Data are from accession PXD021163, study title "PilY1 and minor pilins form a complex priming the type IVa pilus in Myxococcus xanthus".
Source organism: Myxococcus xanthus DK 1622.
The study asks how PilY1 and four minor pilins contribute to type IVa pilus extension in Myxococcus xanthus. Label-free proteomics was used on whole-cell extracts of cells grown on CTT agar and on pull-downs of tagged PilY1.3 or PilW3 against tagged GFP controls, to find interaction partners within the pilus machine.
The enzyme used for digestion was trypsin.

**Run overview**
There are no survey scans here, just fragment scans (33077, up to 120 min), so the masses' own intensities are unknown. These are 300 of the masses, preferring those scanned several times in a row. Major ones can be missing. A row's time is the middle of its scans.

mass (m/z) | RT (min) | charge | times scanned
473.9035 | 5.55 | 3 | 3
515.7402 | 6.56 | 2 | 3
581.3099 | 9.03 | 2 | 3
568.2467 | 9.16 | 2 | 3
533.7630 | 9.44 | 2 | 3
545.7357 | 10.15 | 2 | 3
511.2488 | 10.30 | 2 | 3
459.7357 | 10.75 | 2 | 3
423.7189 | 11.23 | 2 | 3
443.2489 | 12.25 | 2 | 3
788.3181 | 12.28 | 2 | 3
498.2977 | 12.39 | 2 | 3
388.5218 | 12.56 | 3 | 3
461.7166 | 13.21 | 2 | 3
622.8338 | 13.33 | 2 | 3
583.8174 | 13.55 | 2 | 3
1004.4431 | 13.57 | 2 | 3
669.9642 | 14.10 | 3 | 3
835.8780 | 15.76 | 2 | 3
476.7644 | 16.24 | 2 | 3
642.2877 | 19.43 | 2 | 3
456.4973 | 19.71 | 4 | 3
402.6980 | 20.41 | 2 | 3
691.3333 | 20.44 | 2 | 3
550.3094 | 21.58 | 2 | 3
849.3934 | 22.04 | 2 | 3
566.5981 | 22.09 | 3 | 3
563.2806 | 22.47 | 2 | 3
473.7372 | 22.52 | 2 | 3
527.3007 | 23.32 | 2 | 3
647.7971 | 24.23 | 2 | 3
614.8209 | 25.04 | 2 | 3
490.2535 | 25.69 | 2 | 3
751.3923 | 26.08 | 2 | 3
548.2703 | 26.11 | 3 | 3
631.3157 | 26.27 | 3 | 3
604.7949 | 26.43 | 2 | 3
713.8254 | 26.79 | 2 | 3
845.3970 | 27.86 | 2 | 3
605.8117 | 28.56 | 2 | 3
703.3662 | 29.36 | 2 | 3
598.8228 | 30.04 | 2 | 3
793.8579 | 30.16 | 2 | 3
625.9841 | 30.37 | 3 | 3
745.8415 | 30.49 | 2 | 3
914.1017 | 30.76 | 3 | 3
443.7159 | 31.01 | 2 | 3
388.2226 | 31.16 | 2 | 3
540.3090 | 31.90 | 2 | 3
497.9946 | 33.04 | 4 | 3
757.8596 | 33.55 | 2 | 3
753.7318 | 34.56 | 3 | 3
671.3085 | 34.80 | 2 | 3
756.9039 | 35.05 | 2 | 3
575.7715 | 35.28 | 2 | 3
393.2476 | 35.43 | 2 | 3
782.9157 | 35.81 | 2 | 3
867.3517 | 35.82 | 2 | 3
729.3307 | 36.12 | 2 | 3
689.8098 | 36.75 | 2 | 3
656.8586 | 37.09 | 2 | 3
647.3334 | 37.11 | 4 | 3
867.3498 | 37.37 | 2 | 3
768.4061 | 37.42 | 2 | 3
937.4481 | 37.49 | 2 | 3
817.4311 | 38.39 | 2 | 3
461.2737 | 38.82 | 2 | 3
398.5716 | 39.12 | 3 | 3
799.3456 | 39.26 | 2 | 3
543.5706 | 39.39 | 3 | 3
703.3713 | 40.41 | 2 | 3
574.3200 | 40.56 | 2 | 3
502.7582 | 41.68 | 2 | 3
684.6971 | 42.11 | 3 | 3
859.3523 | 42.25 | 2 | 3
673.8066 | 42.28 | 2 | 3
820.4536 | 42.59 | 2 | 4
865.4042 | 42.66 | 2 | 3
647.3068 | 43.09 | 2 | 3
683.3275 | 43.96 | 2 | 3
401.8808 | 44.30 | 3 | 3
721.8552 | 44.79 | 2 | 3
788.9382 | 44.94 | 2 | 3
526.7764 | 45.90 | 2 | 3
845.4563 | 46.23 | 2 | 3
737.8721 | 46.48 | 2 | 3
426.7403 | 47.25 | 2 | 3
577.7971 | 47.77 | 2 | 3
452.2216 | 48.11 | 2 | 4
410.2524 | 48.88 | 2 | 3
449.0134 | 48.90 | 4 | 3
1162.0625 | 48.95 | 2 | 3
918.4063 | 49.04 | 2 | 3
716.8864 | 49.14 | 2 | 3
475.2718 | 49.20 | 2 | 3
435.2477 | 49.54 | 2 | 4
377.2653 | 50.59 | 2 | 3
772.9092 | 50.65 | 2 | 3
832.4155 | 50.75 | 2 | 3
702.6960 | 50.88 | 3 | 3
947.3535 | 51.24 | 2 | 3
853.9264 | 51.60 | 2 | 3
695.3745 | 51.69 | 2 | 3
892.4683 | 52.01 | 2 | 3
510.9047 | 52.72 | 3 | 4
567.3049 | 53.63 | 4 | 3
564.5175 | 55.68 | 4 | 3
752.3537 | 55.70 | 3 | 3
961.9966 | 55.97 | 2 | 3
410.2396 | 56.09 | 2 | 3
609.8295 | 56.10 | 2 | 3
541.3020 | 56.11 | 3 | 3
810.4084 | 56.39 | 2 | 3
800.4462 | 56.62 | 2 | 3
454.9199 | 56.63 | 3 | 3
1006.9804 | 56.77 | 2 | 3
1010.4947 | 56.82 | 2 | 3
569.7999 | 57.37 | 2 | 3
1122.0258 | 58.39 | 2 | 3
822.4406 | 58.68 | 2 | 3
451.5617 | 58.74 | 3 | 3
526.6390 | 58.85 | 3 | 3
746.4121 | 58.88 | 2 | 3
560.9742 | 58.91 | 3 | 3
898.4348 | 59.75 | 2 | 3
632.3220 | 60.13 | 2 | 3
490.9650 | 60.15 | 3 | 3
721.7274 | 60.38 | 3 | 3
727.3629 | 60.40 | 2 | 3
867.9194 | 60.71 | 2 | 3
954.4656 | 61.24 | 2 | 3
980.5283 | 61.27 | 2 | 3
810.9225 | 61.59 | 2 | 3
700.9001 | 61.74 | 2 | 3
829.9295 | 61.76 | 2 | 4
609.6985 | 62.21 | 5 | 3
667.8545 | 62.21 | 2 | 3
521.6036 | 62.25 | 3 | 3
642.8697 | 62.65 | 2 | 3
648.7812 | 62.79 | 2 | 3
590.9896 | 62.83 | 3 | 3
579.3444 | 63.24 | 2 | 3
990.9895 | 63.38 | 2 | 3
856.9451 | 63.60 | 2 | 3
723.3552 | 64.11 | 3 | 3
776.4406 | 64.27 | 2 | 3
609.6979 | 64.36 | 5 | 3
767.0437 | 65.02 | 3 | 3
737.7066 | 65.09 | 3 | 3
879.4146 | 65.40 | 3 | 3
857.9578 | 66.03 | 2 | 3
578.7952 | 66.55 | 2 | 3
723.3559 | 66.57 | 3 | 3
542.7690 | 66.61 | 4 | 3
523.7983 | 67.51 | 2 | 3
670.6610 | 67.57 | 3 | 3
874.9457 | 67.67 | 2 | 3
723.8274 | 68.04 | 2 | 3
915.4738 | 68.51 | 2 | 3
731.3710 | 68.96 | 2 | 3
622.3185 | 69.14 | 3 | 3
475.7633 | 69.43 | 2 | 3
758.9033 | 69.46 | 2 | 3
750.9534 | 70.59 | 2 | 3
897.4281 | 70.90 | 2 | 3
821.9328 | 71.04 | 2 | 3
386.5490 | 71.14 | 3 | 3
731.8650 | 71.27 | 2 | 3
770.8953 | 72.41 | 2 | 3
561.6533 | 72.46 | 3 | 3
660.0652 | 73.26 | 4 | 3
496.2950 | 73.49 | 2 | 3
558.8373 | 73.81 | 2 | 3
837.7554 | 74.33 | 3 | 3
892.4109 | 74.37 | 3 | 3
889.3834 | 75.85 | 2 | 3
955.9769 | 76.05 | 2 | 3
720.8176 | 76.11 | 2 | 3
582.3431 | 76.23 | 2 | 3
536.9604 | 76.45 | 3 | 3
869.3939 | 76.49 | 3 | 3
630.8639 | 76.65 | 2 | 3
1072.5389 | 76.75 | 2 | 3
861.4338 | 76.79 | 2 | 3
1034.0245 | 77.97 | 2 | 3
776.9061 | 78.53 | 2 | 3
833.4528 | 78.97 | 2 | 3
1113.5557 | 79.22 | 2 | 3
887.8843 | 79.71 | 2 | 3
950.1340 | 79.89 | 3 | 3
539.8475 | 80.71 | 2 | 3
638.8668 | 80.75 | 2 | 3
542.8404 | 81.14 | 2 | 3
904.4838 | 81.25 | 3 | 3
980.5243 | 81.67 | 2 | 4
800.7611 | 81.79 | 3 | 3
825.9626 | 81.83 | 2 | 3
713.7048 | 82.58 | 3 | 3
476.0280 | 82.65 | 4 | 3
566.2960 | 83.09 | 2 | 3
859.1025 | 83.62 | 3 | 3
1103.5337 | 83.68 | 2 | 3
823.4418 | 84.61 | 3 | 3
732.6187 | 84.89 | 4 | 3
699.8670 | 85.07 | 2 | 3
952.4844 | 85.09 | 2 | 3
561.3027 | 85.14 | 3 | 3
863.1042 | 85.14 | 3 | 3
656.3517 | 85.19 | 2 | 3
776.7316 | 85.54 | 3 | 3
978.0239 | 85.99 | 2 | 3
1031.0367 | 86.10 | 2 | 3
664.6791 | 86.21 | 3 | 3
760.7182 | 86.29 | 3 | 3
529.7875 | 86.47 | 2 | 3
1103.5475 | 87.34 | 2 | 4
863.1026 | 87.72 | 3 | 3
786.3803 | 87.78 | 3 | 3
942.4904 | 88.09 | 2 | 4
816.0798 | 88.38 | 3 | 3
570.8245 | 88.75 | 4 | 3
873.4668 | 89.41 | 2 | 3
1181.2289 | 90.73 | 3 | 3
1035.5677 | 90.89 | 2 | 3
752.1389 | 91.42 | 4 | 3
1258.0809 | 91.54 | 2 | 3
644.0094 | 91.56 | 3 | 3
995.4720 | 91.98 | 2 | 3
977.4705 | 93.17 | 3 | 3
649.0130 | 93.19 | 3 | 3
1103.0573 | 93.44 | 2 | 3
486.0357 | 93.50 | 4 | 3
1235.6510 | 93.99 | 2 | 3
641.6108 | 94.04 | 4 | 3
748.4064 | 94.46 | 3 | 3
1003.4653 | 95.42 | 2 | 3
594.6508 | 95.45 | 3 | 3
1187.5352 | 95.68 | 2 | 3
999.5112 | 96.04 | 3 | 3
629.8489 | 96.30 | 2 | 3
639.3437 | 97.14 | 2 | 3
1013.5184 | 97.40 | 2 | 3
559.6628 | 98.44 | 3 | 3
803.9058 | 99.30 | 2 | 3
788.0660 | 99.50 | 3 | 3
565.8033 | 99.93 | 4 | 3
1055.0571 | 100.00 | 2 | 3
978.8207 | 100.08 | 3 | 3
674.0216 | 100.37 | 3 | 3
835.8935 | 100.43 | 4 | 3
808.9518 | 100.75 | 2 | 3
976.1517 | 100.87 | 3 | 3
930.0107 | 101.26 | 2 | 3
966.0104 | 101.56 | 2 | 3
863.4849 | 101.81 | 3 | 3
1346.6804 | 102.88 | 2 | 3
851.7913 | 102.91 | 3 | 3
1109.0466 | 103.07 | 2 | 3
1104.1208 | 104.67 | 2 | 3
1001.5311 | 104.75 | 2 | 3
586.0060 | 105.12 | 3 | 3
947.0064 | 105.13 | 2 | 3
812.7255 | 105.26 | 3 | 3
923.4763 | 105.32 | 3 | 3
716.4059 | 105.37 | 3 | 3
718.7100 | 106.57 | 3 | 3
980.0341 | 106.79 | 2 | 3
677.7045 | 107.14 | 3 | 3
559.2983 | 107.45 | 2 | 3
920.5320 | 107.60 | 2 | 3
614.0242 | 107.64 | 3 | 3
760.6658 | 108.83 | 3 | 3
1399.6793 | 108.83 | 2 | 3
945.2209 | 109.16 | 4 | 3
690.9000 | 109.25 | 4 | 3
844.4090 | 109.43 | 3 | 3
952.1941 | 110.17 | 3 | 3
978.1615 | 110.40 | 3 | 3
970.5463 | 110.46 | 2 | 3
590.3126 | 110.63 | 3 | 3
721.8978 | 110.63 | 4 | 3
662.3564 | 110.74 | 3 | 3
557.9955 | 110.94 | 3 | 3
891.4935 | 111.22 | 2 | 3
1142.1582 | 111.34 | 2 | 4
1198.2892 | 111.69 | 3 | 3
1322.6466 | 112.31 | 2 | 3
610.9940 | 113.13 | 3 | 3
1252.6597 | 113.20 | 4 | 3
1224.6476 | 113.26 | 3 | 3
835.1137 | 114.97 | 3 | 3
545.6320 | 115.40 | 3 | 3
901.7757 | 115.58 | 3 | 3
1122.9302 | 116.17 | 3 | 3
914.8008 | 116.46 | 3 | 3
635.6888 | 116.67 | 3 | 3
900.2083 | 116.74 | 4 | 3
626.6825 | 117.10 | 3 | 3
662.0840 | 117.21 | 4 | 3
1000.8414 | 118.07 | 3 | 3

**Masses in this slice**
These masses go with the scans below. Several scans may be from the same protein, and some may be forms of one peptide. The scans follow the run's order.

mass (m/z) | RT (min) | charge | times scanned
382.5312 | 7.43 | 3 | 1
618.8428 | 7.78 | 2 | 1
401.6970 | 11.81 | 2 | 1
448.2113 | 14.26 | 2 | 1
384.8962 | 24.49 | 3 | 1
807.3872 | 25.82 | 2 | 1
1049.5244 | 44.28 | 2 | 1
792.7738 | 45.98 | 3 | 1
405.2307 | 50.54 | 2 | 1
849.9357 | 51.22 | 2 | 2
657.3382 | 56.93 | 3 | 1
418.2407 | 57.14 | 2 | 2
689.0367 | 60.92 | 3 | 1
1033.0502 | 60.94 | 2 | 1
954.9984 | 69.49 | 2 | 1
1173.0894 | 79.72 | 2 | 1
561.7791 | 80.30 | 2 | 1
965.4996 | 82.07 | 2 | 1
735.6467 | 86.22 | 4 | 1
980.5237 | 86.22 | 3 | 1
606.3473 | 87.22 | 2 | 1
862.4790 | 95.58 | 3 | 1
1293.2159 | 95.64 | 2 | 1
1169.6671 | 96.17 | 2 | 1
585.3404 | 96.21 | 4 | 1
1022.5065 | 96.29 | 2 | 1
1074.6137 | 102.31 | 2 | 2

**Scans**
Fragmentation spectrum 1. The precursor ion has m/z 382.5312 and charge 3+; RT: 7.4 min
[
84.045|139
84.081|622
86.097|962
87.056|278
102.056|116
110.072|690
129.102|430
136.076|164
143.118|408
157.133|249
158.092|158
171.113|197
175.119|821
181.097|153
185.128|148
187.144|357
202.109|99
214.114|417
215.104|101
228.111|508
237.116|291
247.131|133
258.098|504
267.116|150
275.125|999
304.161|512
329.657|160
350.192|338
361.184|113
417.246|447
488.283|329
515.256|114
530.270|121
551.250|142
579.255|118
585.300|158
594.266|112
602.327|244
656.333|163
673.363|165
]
Assignments: {"y1 +R": 175.119, "y2 +E": 304.161, "y3 +L": 417.246, "y4 +A": 488.283, "y5 +N": 602.327, "y6 +A": 673.363, "b2 +HH": 275.125, "b4(2+) +PT": 237.116, "b6(2+) +AN": 329.657, "y1-NH3": 158.092, "y5-NH3": 585.300, "y6-NH3": 656.333, "b4-H2O(2+)": 228.111, "a2": 247.131, "int AL-CO": 157.133, "int AL": 185.128, "E-H2O immonium": 84.045, "L/I immonium": 86.097, "N immonium": 87.056, "E immonium": 102.056, "H immonium": 110.072}
Candidates: {"HHPTANALER": 0.99}

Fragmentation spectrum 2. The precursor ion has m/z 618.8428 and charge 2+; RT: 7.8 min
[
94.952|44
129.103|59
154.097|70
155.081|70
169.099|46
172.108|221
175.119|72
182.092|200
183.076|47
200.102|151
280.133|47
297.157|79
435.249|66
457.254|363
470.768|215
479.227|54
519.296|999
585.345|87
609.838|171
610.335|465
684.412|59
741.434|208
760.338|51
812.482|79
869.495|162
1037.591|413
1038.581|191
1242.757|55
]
Assignments: {"y1 +R": 175.119, "y4 +PGQ": 457.254, "y5 +K": 585.345, "y6 +V": 684.412, "y7 +G": 741.434, "y8 +A": 812.482, "y9 +G": 869.495, "y9(2+)": 435.249, "y10(2+) +A": 470.768, "y11 +P": 1037.591, "y11(2+)": 519.296, "b2 +QA": 200.102, "b3 +P": 297.157, "b2-H2O": 182.092, "b2-NH3": 183.076, "b3-NH3": 280.133, "b6-NH3": 479.227, "a2": 172.108, "p-H2O(2+)": 609.838, "p-NH3(2+)": 610.335, "int PG": 155.081, "int AP": 169.099}
Candidates: {"QAPAGAGVKPGQR": 0.99}

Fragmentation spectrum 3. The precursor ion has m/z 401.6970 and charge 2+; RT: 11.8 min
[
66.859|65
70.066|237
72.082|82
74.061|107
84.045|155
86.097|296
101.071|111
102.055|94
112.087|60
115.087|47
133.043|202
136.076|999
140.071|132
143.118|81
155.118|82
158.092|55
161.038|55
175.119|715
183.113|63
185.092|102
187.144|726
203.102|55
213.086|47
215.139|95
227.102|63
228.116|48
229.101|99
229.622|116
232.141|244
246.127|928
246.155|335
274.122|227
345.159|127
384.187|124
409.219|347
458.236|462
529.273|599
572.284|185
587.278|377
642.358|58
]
Assignments: {"y1 +R": 175.119, "y2 +G": 232.141, "y4 +PE": 458.236, "y4(2+)": 229.622, "y5 +A": 529.273, "y6 +L": 642.358, "b2 +C[Carbamidomethyl]L": 274.122, "b3 +A": 345.159, "y1-NH3": 158.092, "a1": 133.043, "a2": 246.127, "int PE": 227.102, "P immonium": 70.066, "E-H2O immonium": 84.045, "L/I immonium": 86.097, "E immonium": 102.055, "R-NH3 immonium": 112.087}
Candidates: {"C[Carbamidomethyl]LAPEGR": 0.99}

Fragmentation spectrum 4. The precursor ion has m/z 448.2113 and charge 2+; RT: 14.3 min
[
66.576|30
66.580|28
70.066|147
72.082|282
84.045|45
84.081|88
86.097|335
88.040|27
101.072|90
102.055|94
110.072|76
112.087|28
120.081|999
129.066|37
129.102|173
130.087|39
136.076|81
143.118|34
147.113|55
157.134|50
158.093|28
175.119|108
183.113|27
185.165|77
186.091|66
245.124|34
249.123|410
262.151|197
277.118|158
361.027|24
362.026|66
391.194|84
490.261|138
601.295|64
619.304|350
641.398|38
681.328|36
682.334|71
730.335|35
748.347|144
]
Assignments: {"y1 +R": 175.119, "y2 +S": 262.151, "y3 +E": 391.194, "y4 +V": 490.261, "y5 +E": 619.304, "y6 +E": 748.347, "b2 +FE": 277.118, "y1-NH3": 158.093, "y2-NH3": 245.124, "y5-H2O": 601.295, "y6-H2O": 730.335, "a2": 249.123, "V immonium": 72.082, "E-H2O immonium": 84.045, "E immonium": 102.055, "R-NH3 immonium": 112.087, "F immonium": 120.081}
Candidates: {"FEEVESR": 0.99}

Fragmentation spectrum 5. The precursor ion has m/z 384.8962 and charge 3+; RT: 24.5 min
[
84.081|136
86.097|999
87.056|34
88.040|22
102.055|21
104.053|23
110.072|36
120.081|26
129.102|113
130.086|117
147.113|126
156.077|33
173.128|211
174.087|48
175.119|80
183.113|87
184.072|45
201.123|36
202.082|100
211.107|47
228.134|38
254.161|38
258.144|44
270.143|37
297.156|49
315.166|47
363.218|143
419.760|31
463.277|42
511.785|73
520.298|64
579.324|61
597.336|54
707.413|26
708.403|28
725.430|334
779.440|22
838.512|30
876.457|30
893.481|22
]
Assignments: {"y1 +K": 147.113, "y6": 725.430, "y6(2+)": 363.218, "y7 +L": 838.512, "y7(2+)": 419.760, "y8(2+) +S": 463.277, "y9(2+) +N": 520.298, "b2 +LN": 228.134, "b3 +S": 315.166, "y1-H2O": 129.102, "y1-NH3": 130.086, "y2-H2O": 258.144, "y6-H2O": 707.413, "y6-NH3": 708.403, "y9-NH3(2+)": 511.785, "b2-NH3": 211.107, "b3-H2O": 297.156, "int SL-CO": 173.128, "int NS-CO": 174.087, "int SL-H2O": 183.113, "int NS-H2O": 184.072, "int SL": 201.123, "int NS": 202.082, "int PR": 254.161, "int PRPVE": 579.324, "K-NH3 immonium": 84.081, "L/I immonium": 86.097, "N immonium": 87.056, "E immonium": 102.055}
Candidates: {"LNSLPRPVEK": 0.99}

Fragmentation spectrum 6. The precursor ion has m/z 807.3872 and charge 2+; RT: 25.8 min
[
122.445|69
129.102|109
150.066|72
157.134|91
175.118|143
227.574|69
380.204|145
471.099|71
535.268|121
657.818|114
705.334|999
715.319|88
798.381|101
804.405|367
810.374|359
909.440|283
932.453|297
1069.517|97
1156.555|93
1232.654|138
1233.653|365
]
Assignments: {"y1 +R": 175.118, "y7": 705.334, "y8 +V": 804.405, "y9 +Q": 932.453, "y10 +H": 1069.517, "y10(2+)": 535.268, "y11 +S": 1156.555, "y13(2+) +GT": 657.818, "y14(2+) +D": 715.319, "b8": 810.374, "b9 +V": 909.440, "a2": 157.134, "p-H2O(2+)": 798.381}
Candidates: {"ALDGTSHQVPTMSGGR": 0.99}

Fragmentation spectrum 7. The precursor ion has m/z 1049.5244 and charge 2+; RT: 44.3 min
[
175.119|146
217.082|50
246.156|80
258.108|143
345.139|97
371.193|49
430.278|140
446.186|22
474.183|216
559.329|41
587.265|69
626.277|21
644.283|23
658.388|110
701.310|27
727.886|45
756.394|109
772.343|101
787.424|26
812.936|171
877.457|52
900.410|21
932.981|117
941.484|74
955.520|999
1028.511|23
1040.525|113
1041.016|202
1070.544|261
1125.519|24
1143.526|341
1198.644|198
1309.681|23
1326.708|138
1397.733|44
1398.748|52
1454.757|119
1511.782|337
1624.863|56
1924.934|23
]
Assignments: {"y1 +R": 175.119, "y2 +A": 246.156, "y4 +AL": 430.278, "y6 +VE": 658.388, "y7 +E": 787.424, "y9 +PA": 955.520, "y10 +D": 1070.544, "y11 +K": 1198.644, "y12 +Q": 1326.708, "y13 +A": 1397.733, "y14 +G": 1454.757, "y14(2+)": 727.886, "y15 +G": 1511.782, "y15(2+)": 756.394, "y16 +L": 1624.863, "y16(2+)": 812.936, "y17(2+) +E": 877.457, "y18(2+) +Q": 941.484, "b2 +SE": 217.082, "b3 +Q": 345.139, "b4 +E": 474.183, "b5 +L": 587.265, "b6 +G": 644.283, "b7 +G": 701.310, "b8 +A": 772.343, "b9 +Q": 900.410, "b11 +KD": 1143.526, "y12-NH3": 1309.681, "y18-NH3(2+)": 932.981, "b6-H2O": 626.277, "b11-H2O": 1125.519, "a4": 446.186, "p-H2O(2+)": 1040.525, "p-NH3(2+)": 1041.016, "int EQ": 258.108, "int QEL": 371.193, "y13 13C": 1398.748}
Candidates: {"SEQELGGAQKDPAEVEALAR": 0.99}

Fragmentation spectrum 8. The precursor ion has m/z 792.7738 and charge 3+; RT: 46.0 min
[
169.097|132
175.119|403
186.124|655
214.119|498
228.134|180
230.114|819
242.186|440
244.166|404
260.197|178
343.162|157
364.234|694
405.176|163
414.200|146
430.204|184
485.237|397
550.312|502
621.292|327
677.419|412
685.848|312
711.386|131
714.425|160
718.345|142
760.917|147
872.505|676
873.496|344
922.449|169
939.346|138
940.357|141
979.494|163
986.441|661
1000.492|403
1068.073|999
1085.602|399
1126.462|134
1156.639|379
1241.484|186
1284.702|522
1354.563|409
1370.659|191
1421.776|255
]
Assignments: {"y1 +R": 175.119, "y7": 714.425, "y9 +GT": 872.505, "y12 +GGV": 1085.602, "y13 +A": 1156.639, "y15 +GA": 1284.702, "y16 +H": 1421.776, "y16(2+)": 711.386, "y17(2+) +V": 760.917, "y23(2+)": 1068.073, "b2 +LK": 242.186, "int GGV": 214.119, "int GTA": 230.114}
Candidates: {"LKAEESVVVHGAAGGVGTAAVQVAR": 0.90}

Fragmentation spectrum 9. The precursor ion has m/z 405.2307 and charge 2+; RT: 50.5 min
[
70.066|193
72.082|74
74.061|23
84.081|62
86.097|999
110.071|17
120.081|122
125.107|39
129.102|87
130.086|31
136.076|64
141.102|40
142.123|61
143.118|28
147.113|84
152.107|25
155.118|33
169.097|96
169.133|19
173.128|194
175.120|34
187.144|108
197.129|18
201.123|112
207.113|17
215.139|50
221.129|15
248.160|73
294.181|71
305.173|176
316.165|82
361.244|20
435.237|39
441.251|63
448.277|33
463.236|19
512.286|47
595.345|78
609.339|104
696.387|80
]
Assignments: {"y1 +K": 147.113, "y2 +F": 294.181, "y3 +F": 441.251, "y4 +A": 512.286, "y5 +P": 609.339, "y5(2+)": 305.173, "b2 +LS": 201.123, "y1-H2O": 129.102, "y1-NH3": 130.086, "a2": 173.128, "int PA-CO": 141.102, "int PA": 169.097, "int PAF": 316.165, "int PAFF": 463.236, "P immonium": 70.066, "K-NH3 immonium": 84.081, "L/I immonium": 86.097, "F immonium": 120.081}
Candidates: {"LSPAFFK": 0.99}

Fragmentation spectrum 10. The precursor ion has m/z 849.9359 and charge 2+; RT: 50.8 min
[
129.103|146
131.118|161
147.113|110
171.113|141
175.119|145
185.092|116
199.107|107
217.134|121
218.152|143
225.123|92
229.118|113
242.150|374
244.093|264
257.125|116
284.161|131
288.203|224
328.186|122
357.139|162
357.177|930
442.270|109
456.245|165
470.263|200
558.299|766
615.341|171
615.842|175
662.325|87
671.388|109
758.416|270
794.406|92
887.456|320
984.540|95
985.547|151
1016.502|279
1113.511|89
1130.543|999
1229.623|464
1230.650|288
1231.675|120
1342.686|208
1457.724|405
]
Assignments: {"y1 +R": 175.119, "y5": 558.299, "y6 +L": 671.388, "y7 +S": 758.416, "y8 +E": 887.456, "y9 +E": 1016.502, "y10 +N": 1130.543, "y11 +V": 1229.623, "y12 +L": 1342.686, "y13 +D": 1457.724, "b2 +IQ": 242.150, "b3 +D": 357.177, "b4 +L": 470.263, "y10-NH3": 1113.511, "b2-NH3": 225.123, "b7-H2O": 794.406, "a4": 442.270, "int DL": 229.118, "int QD": 244.093, "int DLV": 328.186, "int QDLV": 456.245}
Candidates: {"IQDLVNEESLPNATR": 0.99}

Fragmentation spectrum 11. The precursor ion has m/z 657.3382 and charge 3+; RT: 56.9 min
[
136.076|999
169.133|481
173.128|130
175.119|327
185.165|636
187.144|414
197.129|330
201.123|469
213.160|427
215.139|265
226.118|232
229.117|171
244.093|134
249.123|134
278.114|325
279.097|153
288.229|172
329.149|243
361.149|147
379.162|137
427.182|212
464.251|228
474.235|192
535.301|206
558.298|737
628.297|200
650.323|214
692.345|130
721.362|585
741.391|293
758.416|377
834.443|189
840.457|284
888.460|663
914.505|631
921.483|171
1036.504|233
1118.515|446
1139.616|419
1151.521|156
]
Against scan 10, the neutral mass is about 271.14 Da heavier. The peaks in common include that scan's y1, y5 and y7. Shifted by that mass: scan 10's b3 to 628.297 (b5 here), b4 to 741.391 (b6 here).
Assignments: {"y1 +R": 175.119, "y5": 558.298, "y7 +SL": 758.416, "b5": 628.297, "b6 +L": 741.391, "b7 +V": 840.457}
Candidates: {"DRIQDLVNEESLPNATR": 0.90}

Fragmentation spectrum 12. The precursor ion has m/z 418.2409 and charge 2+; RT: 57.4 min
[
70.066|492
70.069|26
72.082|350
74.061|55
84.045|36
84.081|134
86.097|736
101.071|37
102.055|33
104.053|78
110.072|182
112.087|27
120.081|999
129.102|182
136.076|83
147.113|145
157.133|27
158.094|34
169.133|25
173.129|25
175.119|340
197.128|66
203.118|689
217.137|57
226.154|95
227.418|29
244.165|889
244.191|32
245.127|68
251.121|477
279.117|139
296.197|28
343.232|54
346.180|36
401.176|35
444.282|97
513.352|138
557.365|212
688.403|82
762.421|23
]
Assignments: {"y1 +K": 147.113, "y2 +P": 244.165, "y3 +V": 343.232, "y4 +T": 444.282, "y5 +I": 557.365, "y6 +M": 688.403, "b2 +FM": 279.117, "y1-H2O": 129.102, "y2-H2O": 226.154, "a2": 251.121, "int VP-CO": 169.133, "int VP": 197.128, "int MIT": 346.180, "P immonium": 70.066, "V immonium": 72.082, "T immonium": 74.061, "K-NH3 immonium": 84.081, "L/I immonium": 86.097, "M immonium": 104.053, "F immonium": 120.081}
Candidates: {"FMITVPK": 0.99}

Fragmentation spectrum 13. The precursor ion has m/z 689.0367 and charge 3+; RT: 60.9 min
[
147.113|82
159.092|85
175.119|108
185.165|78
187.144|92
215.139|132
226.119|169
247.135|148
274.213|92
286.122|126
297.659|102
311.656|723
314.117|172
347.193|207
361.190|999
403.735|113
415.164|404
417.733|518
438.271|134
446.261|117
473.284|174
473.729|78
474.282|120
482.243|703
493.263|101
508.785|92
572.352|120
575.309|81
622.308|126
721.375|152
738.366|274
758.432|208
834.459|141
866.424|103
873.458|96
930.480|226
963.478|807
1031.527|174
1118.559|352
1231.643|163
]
Assignments: {"y1 +R": 175.119, "y4 +AQV": 473.284, "y5 +V": 572.352, "y6 +W": 758.432, "y7 +D": 873.458, "y8 +G": 930.480, "y9 +T": 1031.527, "y10 +S": 1118.559, "y11 +L": 1231.643, "b5": 493.263, "b5(2+)": 247.135, "b6 +E": 622.308, "b6(2+)": 311.656, "b7 +V": 721.375, "b7(2+)": 361.190, "b8 +L": 834.459, "b8(2+)": 417.733, "b10-H2O(2+)": 508.785, "b14-H2O(2+)": 738.366, "W immonium": 159.092}
Candidates: {"RAGAHEVLLSTGDWVAQVR": 0.99}

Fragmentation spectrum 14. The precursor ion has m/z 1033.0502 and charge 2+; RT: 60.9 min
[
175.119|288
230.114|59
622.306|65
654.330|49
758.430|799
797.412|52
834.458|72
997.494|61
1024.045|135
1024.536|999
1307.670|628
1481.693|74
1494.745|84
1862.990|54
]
The same neutral mass as scan 13, in a different charge state and at about the same time. Recurring here: scan 13's b6, b8, y1 and y6.
Assignments: {"y1 +R": 175.119, "y6": 758.430, "b6": 622.306, "b8 +VL": 834.458, "b13": 1307.670, "p-H2O(2+)": 1024.045, "p-NH3(2+)": 1024.536}
Candidates: {"RAGAHEVLLSTGDWVAQVR": 0.60}

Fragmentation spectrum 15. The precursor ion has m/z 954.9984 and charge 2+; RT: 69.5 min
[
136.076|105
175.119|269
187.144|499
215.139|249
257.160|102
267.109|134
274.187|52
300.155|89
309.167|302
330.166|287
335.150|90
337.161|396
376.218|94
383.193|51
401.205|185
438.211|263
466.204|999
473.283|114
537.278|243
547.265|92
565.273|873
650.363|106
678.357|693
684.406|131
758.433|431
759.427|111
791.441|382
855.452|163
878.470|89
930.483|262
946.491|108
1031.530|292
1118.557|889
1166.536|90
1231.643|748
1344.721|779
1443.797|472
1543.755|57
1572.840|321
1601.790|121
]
Against scan 13, the neutral mass is about 156.11 Da lighter. The peaks in common include scan 13's y1, y4, y6, y8, y9, y10 and y11. Moved by the same mass: that scan's b5 to 337.161 (b4 here), b6 to 466.204 (b5 here), b7 to 565.273 (b6 here), b8 to 678.357 (b7 here).
Assignments: {"y1 +R": 175.119, "y2 +V": 274.187, "y4 +AQ": 473.283, "y6 +WV": 758.433, "y8 +GD": 930.483, "y9 +T": 1031.530, "y10 +S": 1118.557, "y11 +L": 1231.643, "y12 +L": 1344.721, "y13 +V": 1443.797, "y14 +E": 1572.840, "y15(2+) +H": 855.452, "b4": 337.161, "b5 +E": 466.204, "b6 +V": 565.273, "b7 +L": 678.357, "b8 +L": 791.441, "b9 +S": 878.470, "y2-NH3": 257.160, "b6-H2O": 547.265, "a4": 309.167, "a5": 438.211, "a6": 537.278, "a7": 650.363, "p-NH3(2+)": 946.491, "int HE": 267.109}
Candidates: {"AGAHEVLLSTGDWVAQVR": 0.99}

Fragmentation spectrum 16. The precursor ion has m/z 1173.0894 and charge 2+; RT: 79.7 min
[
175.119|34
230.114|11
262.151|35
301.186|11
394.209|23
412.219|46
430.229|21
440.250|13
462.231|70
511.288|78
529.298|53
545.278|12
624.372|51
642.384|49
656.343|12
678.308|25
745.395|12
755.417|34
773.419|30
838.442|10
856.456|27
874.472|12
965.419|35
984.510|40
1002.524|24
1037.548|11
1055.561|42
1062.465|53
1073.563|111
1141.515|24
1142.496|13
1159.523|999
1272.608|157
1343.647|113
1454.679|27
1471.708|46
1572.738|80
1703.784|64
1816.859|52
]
Assignments: {"y1 +R": 175.119, "y2 +S": 262.151, "y4 +AE": 462.231, "y6 +TD": 678.308, "y9 +SAE": 965.419, "y10 +P": 1062.465, "y11 +P": 1159.523, "y12 +L": 1272.608, "y13 +A": 1343.647, "y14 +Q": 1471.708, "y15 +T": 1572.738, "y16 +M": 1703.784, "y17 +L": 1816.859, "b3 +ASA": 230.114, "b5 +VT": 430.229, "b6 +V": 529.298, "b7 +L": 642.384, "b8 +M": 773.419, "b9 +T": 874.472, "b10 +Q": 1002.524, "b11 +A": 1073.563, "y11-H2O": 1141.515, "y11-NH3": 1142.496, "y14-NH3": 1454.679, "b5-H2O": 412.219, "b6-H2O": 511.288, "b7-H2O": 624.372, "b8-H2O": 755.417, "b9-H2O": 856.456, "b10-H2O": 984.510, "b11-H2O": 1055.561}
Candidates: {"ASAVTVLMTQALPPSAETDAESR": 0.99}

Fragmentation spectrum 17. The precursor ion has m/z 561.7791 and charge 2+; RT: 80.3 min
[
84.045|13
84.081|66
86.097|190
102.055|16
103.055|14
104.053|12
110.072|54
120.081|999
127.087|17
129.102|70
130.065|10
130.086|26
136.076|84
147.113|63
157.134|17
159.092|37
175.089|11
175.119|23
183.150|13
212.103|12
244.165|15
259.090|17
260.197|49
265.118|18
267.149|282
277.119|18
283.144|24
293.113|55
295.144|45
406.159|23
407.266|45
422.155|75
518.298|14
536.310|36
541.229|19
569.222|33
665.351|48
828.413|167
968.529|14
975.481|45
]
Assignments: {"y1 +K": 147.113, "y2 +L": 260.197, "y3 +F": 407.266, "y4 +E": 536.310, "y5 +E": 665.351, "y6 +Y": 828.413, "y7 +F": 975.481, "b2 +FF": 295.144, "y1-H2O": 129.102, "y1-NH3": 130.086, "y4-H2O": 518.298, "a2": 267.149, "int EE": 259.090, "int YE-CO": 265.118, "int EF": 277.119, "int YE": 293.113, "int EEF": 406.159, "int YEE": 422.155, "int FYEE": 569.222, "E-H2O immonium": 84.045, "K-NH3 immonium": 84.081, "L/I immonium": 86.097, "E immonium": 102.055, "F immonium": 120.081, "Y immonium": 136.076}
Candidates: {"FFYEEFLK": 0.99}

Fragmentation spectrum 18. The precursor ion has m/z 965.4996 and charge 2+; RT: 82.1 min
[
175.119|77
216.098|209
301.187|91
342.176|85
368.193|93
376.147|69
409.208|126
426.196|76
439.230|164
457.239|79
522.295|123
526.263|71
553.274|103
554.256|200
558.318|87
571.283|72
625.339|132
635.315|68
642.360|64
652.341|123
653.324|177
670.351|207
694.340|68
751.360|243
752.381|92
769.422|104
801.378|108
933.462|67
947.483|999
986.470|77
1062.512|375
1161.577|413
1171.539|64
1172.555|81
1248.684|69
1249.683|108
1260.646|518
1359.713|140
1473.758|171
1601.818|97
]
Assignments: {"y3 +FDK": 409.208, "y4 +I": 522.295, "y6 +GD": 694.340, "y7 +G": 751.360, "y9 +PV": 947.483, "y10 +D": 1062.512, "y11 +V": 1161.577, "y12 +V": 1260.646, "y13 +V": 1359.713, "y14 +N": 1473.758, "y16 +GA": 1601.818, "b3 +TGG": 216.098, "b6 +LGA": 457.239, "b7 +N": 571.283, "b8 +V": 670.351, "b9 +V": 769.422, "b5-H2O": 368.193, "b6-H2O": 439.230, "b7-H2O": 553.274, "b7-NH3": 554.256, "b8-H2O": 652.341, "b8-NH3": 653.324, "a8": 642.360, "int GANV": 342.176, "int PVGGD": 426.196}
Candidates: {"TGGLGANVVVDPVGGDIFDK": 0.99}

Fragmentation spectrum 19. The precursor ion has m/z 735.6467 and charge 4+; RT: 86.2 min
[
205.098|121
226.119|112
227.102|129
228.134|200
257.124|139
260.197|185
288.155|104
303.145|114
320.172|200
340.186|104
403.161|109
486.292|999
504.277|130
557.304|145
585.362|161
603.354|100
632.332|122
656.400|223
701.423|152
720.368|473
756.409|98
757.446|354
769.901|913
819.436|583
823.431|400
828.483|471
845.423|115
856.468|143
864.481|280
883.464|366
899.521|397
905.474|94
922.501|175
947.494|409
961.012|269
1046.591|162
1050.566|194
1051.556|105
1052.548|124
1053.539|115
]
Assignments: {"y2 +LK": 260.197, "y4 +PE": 486.292, "y5 +V": 585.362, "y6 +A": 656.400, "y7 +T": 757.446, "y8 +A": 828.483, "y9 +A": 899.521, "y10 +F": 1046.591, "b2 +YR": 320.172, "b8": 845.423, "b14(2+)": 720.368, "b15(2+) +V": 769.901, "b16(2+) +V": 819.436, "b17(2+) +Q": 883.464, "b18(2+) +Q": 947.494, "b2-NH3": 303.145, "int PE": 227.102, "int VQ": 228.134, "int QQ": 257.124, "int PEL": 340.186}
Candidates: {"YRPGEGGKPPIDTAVVQQFAATAVPELK": 0.99}

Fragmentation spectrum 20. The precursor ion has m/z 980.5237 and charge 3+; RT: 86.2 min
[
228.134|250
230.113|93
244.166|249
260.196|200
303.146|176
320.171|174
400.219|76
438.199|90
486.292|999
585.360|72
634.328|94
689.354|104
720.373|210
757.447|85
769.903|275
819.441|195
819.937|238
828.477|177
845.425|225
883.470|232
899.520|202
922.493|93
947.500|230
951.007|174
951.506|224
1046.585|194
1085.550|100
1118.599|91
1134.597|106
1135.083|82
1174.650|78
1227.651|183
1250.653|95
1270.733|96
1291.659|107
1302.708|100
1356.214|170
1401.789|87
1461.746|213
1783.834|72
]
The same neutral mass as scan 19, at another charge and at about the same time. Recurring here: scan 19's b18(2+), y2, y4, y5, y7, y8, y9 and y10.
Assignments: {"y2 +LK": 260.196, "y4 +PE": 486.292, "y5 +V": 585.360, "y7 +TA": 757.447, "y8 +A": 828.477, "y9 +A": 899.520, "y10 +F": 1046.585, "y11 +Q": 1174.650, "y12 +Q": 1302.708, "y13 +V": 1401.789, "y18(2+)": 951.007, "b2 +YR": 320.171, "b8": 845.425, "b12(2+)": 634.328, "b14(2+) +TA": 720.373, "b15(2+) +V": 769.903, "b16(2+) +V": 819.441, "b17(2+) +Q": 883.470, "b18(2+) +Q": 947.500, "b24(2+)": 1227.651, "b2-NH3": 303.146, "b11-H2O": 1134.597, "int VQ": 228.134, "b16(2+) 13C": 819.937, "y18(2+) 13C": 951.506}
Candidates: {"YRPGEGGKPPIDTAVVQQFAATAVPELK": 0.99}

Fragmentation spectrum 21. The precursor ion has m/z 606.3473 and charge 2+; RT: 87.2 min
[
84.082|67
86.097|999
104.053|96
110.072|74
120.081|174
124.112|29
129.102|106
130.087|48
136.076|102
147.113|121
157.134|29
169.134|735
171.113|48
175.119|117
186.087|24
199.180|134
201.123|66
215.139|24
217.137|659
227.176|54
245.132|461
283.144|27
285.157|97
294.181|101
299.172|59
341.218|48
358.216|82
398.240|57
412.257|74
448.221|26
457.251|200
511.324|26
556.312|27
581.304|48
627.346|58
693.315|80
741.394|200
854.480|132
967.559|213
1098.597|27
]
Assignments: {"y1 +K": 147.113, "y2 +F": 294.181, "y4 +VY": 556.312, "y5 +A": 627.346, "y6 +N": 741.394, "y7 +I": 854.480, "y8 +L": 967.559, "y9 +M": 1098.597, "b2 +LM": 245.132, "b3 +L": 358.216, "y1-H2O": 129.102, "y1-NH3": 130.087, "a2": 217.137, "int AV": 171.113, "int NA": 186.087, "int LI-CO": 199.180, "int LI": 227.176, "int NAV": 285.157, "int INA": 299.172, "int LIN": 341.218, "int INAV": 398.240, "int LINA": 412.257, "int NAVY": 448.221, "K-NH3 immonium": 84.082, "L/I immonium": 86.097, "M immonium": 104.053, "F immonium": 120.081, "Y immonium": 136.076}
Candidates: {"LMLINAVYFK": 0.99}

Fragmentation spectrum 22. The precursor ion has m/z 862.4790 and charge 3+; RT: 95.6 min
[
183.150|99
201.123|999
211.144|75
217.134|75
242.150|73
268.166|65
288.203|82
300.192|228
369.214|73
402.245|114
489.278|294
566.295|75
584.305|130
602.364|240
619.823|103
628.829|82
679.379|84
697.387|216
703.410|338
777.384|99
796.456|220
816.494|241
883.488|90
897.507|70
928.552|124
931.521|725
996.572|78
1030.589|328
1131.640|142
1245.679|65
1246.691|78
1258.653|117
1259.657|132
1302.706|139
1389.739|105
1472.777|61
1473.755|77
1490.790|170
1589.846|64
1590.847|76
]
Assignments: {"y2 +LR": 288.203, "y3 +N": 402.245, "y4 +S": 489.278, "y5 +L": 602.364, "y6 +T": 703.410, "y7 +L": 816.494, "y8 +D": 931.521, "y9 +V": 1030.589, "y10 +T": 1131.640, "y11 +N": 1245.679, "y12 +G": 1302.706, "y13 +S": 1389.739, "y14 +T": 1490.790, "y15 +V": 1589.846, "b2 +TV": 201.123, "b3 +V": 300.192, "b10": 883.488, "b11 +I": 996.572, "y14-H2O": 1472.777, "y14-NH3": 1473.755, "int PL-CO": 183.150, "int PL": 211.144, "int GAI": 242.150, "int PLG": 268.166, "int PLGT": 369.214, "y11 13C": 1246.691, "y15 13C": 1590.847}
Candidates: {"TVVPLGTSGAIVTSGNTVDLTLSNLR": 0.99}

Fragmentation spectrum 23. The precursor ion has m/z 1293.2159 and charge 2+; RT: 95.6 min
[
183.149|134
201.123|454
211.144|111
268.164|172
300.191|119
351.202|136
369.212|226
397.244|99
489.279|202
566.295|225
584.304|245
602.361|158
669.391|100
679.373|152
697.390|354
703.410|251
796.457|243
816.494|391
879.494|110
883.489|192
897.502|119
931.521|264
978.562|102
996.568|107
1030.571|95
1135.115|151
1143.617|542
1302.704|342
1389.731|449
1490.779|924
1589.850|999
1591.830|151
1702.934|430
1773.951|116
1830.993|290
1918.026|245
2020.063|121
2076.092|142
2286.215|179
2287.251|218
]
The same neutral mass as scan 22, in a different charge state and at about the same time. Shared peaks include scan 22's y5, y6, y7, y8, y12, y13, y14 and y15.
Assignments: {"y4": 489.279, "y5 +L": 602.361, "y6 +T": 703.410, "y7 +L": 816.494, "y8 +D": 931.521, "y12": 1302.704, "y13 +S": 1389.731, "y14 +T": 1490.779, "y15 +V": 1589.850, "y16 +I": 1702.934, "y18 +GA": 1830.993, "y19 +S": 1918.026, "y21 +GT": 2076.092, "y23 +PL": 2286.215, "y23(2+)": 1143.617, "b2 +TV": 201.123, "b3 +V": 300.191, "b4 +P": 397.244, "b10": 883.489, "b11 +I": 996.568, "y23-NH3(2+)": 1135.115, "b11-H2O": 978.562, "int PL-CO": 183.149, "int PL": 211.144, "int PLG": 268.164, "int PLGT": 369.212}
Candidates: {"TVVPLGTSGAIVTSGNTVDLTLSNLR": 0.99}

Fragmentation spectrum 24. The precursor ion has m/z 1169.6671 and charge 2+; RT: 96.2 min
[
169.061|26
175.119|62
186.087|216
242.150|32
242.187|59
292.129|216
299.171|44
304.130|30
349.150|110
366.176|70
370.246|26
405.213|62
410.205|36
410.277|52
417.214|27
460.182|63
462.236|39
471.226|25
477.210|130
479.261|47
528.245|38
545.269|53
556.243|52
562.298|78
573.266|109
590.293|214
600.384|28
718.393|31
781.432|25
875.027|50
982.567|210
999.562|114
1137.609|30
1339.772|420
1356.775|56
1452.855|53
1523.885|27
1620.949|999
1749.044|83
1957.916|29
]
Assignments: {"y1 +R": 175.119, "y6": 600.384, "y10": 982.567, "y13 +PFI": 1339.772, "y14 +L": 1452.855, "y15 +A": 1523.885, "y16 +P": 1620.949, "y17 +K": 1749.044, "y17(2+)": 875.027, "b2 +GQ": 186.087, "b3 +Y": 349.150, "b4 +Q": 477.210, "b5 +L": 590.293, "b6 +K": 718.393, "b9 +PAL": 999.562, "b12 +PFI": 1356.775, "b2-NH3": 169.061, "b4-NH3": 460.182, "b5-NH3": 573.266, "a5": 562.298, "int QL": 242.150, "int LK": 242.187, "int QY": 292.129, "int QLK": 370.246, "int YQL": 405.213, "int LKPA": 410.277}
Candidates: {"GQYQLKPALPFIPGVEVAGVVR": 0.99}

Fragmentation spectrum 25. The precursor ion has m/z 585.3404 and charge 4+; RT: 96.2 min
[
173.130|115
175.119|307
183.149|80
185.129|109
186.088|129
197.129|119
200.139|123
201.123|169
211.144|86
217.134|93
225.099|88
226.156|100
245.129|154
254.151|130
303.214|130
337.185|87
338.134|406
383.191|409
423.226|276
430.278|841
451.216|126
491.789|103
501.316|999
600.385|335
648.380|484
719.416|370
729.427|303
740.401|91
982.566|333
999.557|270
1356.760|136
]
The same neutral mass as scan 24, at another charge and at about the same time. Recurring here: that scan's b2, b9, b12, y1, y6 and y10.
Assignments: {"y1 +R": 175.119, "y4 +GVV": 430.278, "y5 +A": 501.316, "y6 +V": 600.385, "y7 +E": 729.427, "y10 +PGV": 982.566, "y10(2+)": 491.789, "b2 +GQ": 186.088, "b9": 999.557, "b12 +PFI": 1356.760, "int LP-CO": 183.149, "int AL": 185.129, "int LP": 211.144, "int PF-CO": 217.134, "int KP": 226.156, "int PF": 245.129, "int PGV": 254.151, "int PGVE": 383.191}
Candidates: {"GQYQLKPALPFIPGVEVAGVVR": 0.90}

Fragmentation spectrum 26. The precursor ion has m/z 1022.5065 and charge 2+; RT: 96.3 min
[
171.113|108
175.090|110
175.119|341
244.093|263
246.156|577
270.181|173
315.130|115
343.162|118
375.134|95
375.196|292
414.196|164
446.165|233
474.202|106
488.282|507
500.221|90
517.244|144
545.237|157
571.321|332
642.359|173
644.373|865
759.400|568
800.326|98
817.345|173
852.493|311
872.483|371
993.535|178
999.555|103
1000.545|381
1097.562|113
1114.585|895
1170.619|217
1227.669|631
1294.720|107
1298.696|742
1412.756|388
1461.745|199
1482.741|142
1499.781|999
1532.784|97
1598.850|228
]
Assignments: {"y1 +R": 175.119, "y2 +A": 246.156, "y3 +E": 375.196, "y4 +L": 488.282, "y6 +GV": 644.373, "y7 +D": 759.400, "y8 +I": 872.483, "y9 +Q": 1000.545, "y10 +N": 1114.585, "y11 +L": 1227.669, "y12 +A": 1298.696, "y13 +N": 1412.756, "y14 +S": 1499.781, "y15 +V": 1598.850, "b6": 545.237, "b9 +SNA": 817.345, "y10-NH3": 1097.562, "b9-NH3": 800.326, "a2": 175.090, "a6": 517.244, "int GGE": 244.093, "int GVL": 270.181, "int GGEV": 343.162, "int MGGE": 375.134, "int QIDG": 414.196}
Candidates: {"AMGGEVSNALNQIDGVLEAR": 0.99}

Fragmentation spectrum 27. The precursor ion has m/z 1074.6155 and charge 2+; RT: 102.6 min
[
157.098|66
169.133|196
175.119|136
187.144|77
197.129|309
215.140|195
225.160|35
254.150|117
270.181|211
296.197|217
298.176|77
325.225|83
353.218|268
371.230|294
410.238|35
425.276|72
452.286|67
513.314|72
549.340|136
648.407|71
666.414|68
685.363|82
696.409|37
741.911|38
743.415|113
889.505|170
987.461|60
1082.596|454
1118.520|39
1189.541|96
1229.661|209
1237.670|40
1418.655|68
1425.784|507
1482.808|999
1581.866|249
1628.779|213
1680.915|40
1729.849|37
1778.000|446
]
Assignments: {"y1 +R": 175.119, "y7": 743.415, "y10 +PLE": 1082.596, "y11 +F": 1229.661, "y13 +PV": 1425.784, "y14 +G": 1482.808, "y14(2+)": 741.911, "y15 +V": 1581.866, "y17 +PV": 1778.000, "y17(2+)": 889.505, "b2 +GV": 157.098, "b3 +L": 270.181, "b4 +T": 371.230, "b7 +PVV": 666.414, "b4-H2O": 353.218, "b6-H2O": 549.340, "b7-H2O": 648.407, "int PV-CO": 169.133, "int LT-CO": 187.144, "int PV": 197.129, "int LT": 215.140, "int VGP": 254.150, "int PVV": 296.197, "int TPV": 298.176}
Candidates: {"GVLTPVVGPVFPLEQGAQALR": 0.99}

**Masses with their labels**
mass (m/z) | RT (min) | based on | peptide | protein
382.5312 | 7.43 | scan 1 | HHPTANALER | Serpin (Serine proteinase inhibitor) family protein (Q1D4H2)
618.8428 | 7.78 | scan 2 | QAPAGAGVKPGQR | Oxidoreductase, zinc-binding dehydrogenase family (Q1CZD1)
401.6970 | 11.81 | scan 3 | C[Carbamidomethyl]LAPEGR | Oxidoreductase, zinc-binding dehydrogenase family (Q1CZD1)
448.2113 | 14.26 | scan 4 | FEEVESR | Serpin (Serine proteinase inhibitor) family protein (Q1D4H2)
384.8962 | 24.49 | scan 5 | LNSLPRPVEK | Type III secretion apparatus lipoprotein, YscJ/HrcJ family (Q1D9L4)
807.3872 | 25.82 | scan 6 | ALDGTSHQVPTMSGGR | Serpin (Serine proteinase inhibitor) family protein (Q1D4H2)
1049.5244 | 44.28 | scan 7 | SEQELGGAQKDPAEVEALAR | ABC transporter, permease protein (Q1D9M4)
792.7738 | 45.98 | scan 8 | LKAEESVVVHGAAGGVGTAAVQVAR | Oxidoreductase, zinc-binding dehydrogenase family (Q1CZD1)
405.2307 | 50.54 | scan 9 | LSPAFFK | Serpin (Serine proteinase inhibitor) family protein (Q1D4H2)
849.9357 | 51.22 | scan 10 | IQDLVNEESLPNATR | Serpin (Serine proteinase inhibitor) family protein (Q1D4H2)
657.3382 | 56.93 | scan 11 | DRIQDLVNEESLPNATR | Serpin (Serine proteinase inhibitor) family protein (Q1D4H2)
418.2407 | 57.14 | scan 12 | FMITVPK | Type III secretion apparatus lipoprotein, YscJ/HrcJ family (Q1D9L4)
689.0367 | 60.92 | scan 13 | RAGAHEVLLSTGDWVAQVR | Oxidoreductase, zinc-binding dehydrogenase family (Q1CZD1)
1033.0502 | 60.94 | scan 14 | RAGAHEVLLSTGDWVAQVR (uncertain) | Oxidoreductase, zinc-binding dehydrogenase family (Q1CZD1), if the peptide is right
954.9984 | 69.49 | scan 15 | AGAHEVLLSTGDWVAQVR | Oxidoreductase, zinc-binding dehydrogenase family (Q1CZD1)
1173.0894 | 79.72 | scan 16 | ASAVTVLMTQALPPSAETDAESR | Type III secretion apparatus lipoprotein, YscJ/HrcJ family (Q1D9L4)
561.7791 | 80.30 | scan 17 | FFYEEFLK | ABC transporter, permease protein (Q1D9M4)
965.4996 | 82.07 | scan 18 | TGGLGANVVVDPVGGDIFDK | Oxidoreductase, zinc-binding dehydrogenase family (Q1CZD1)
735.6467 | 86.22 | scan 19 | YRPGEGGKPPIDTAVVQQFAATAVPELK | Type III secretion apparatus lipoprotein, YscJ/HrcJ family (Q1D9L4)
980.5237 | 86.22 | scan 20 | YRPGEGGKPPIDTAVVQQFAATAVPELK | Type III secretion apparatus lipoprotein, YscJ/HrcJ family (Q1D9L4)
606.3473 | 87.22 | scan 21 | LMLINAVYFK | Serpin (Serine proteinase inhibitor) family protein (Q1D4H2)
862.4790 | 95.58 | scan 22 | TVVPLGTSGAIVTSGNTVDLTLSNLR | ABC transporter, permease protein (Q1D9M4)
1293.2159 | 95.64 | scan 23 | TVVPLGTSGAIVTSGNTVDLTLSNLR | ABC transporter, permease protein (Q1D9M4)
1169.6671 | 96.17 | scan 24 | GQYQLKPALPFIPGVEVAGVVR | Oxidoreductase, zinc-binding dehydrogenase family (Q1CZD1)
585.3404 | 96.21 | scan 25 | GQYQLKPALPFIPGVEVAGVVR | Oxidoreductase, zinc-binding dehydrogenase family (Q1CZD1)
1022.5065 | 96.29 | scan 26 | AMGGEVSNALNQIDGVLEAR | Type III secretion apparatus lipoprotein, YscJ/HrcJ family (Q1D9L4)
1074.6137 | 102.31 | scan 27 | GVLTPVVGPVFPLEQGAQALR | Oxidoreductase, zinc-binding dehydrogenase family (Q1CZD1)

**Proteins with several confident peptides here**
- Scans 1, 4, 6, 9, 10, 11 and 21: 7 peptides of Serpin (Serine proteinase inhibitor) family protein (MXAN_4276, Q1D4H2). These scans cover residues 130-139, 213-239, 258-273 and 306-319 of its 436 residues.
- Scans 2, 3, 8, 13, 15, 18, 24, 25 and 27: 8 peptides of Oxidoreductase, zinc-binding dehydrogenase family (MXAN_6107, Q1CZD1). These scans cover residues 48-82, 136-160, 181-199, 202-221, 225-231 and 287-307 of its 325 residues. Scan 14 may belong here too.
- Scans 5, 12, 16, 19, 20 and 26: 5 peptides of Type III secretion apparatus lipoprotein, YscJ/HrcJ family (MXAN_2439, Q1D9L4). These scans cover residues 61-67, 79-88, 112-131 and 159-209 of its 272 residues.
- Scans 7, 17, 22 and 23: 3 peptides of ABC transporter, permease protein (MXAN_2429, Q1D9M4). These scans cover residues 105-130, 170-189 and 263-270 of its 702 residues.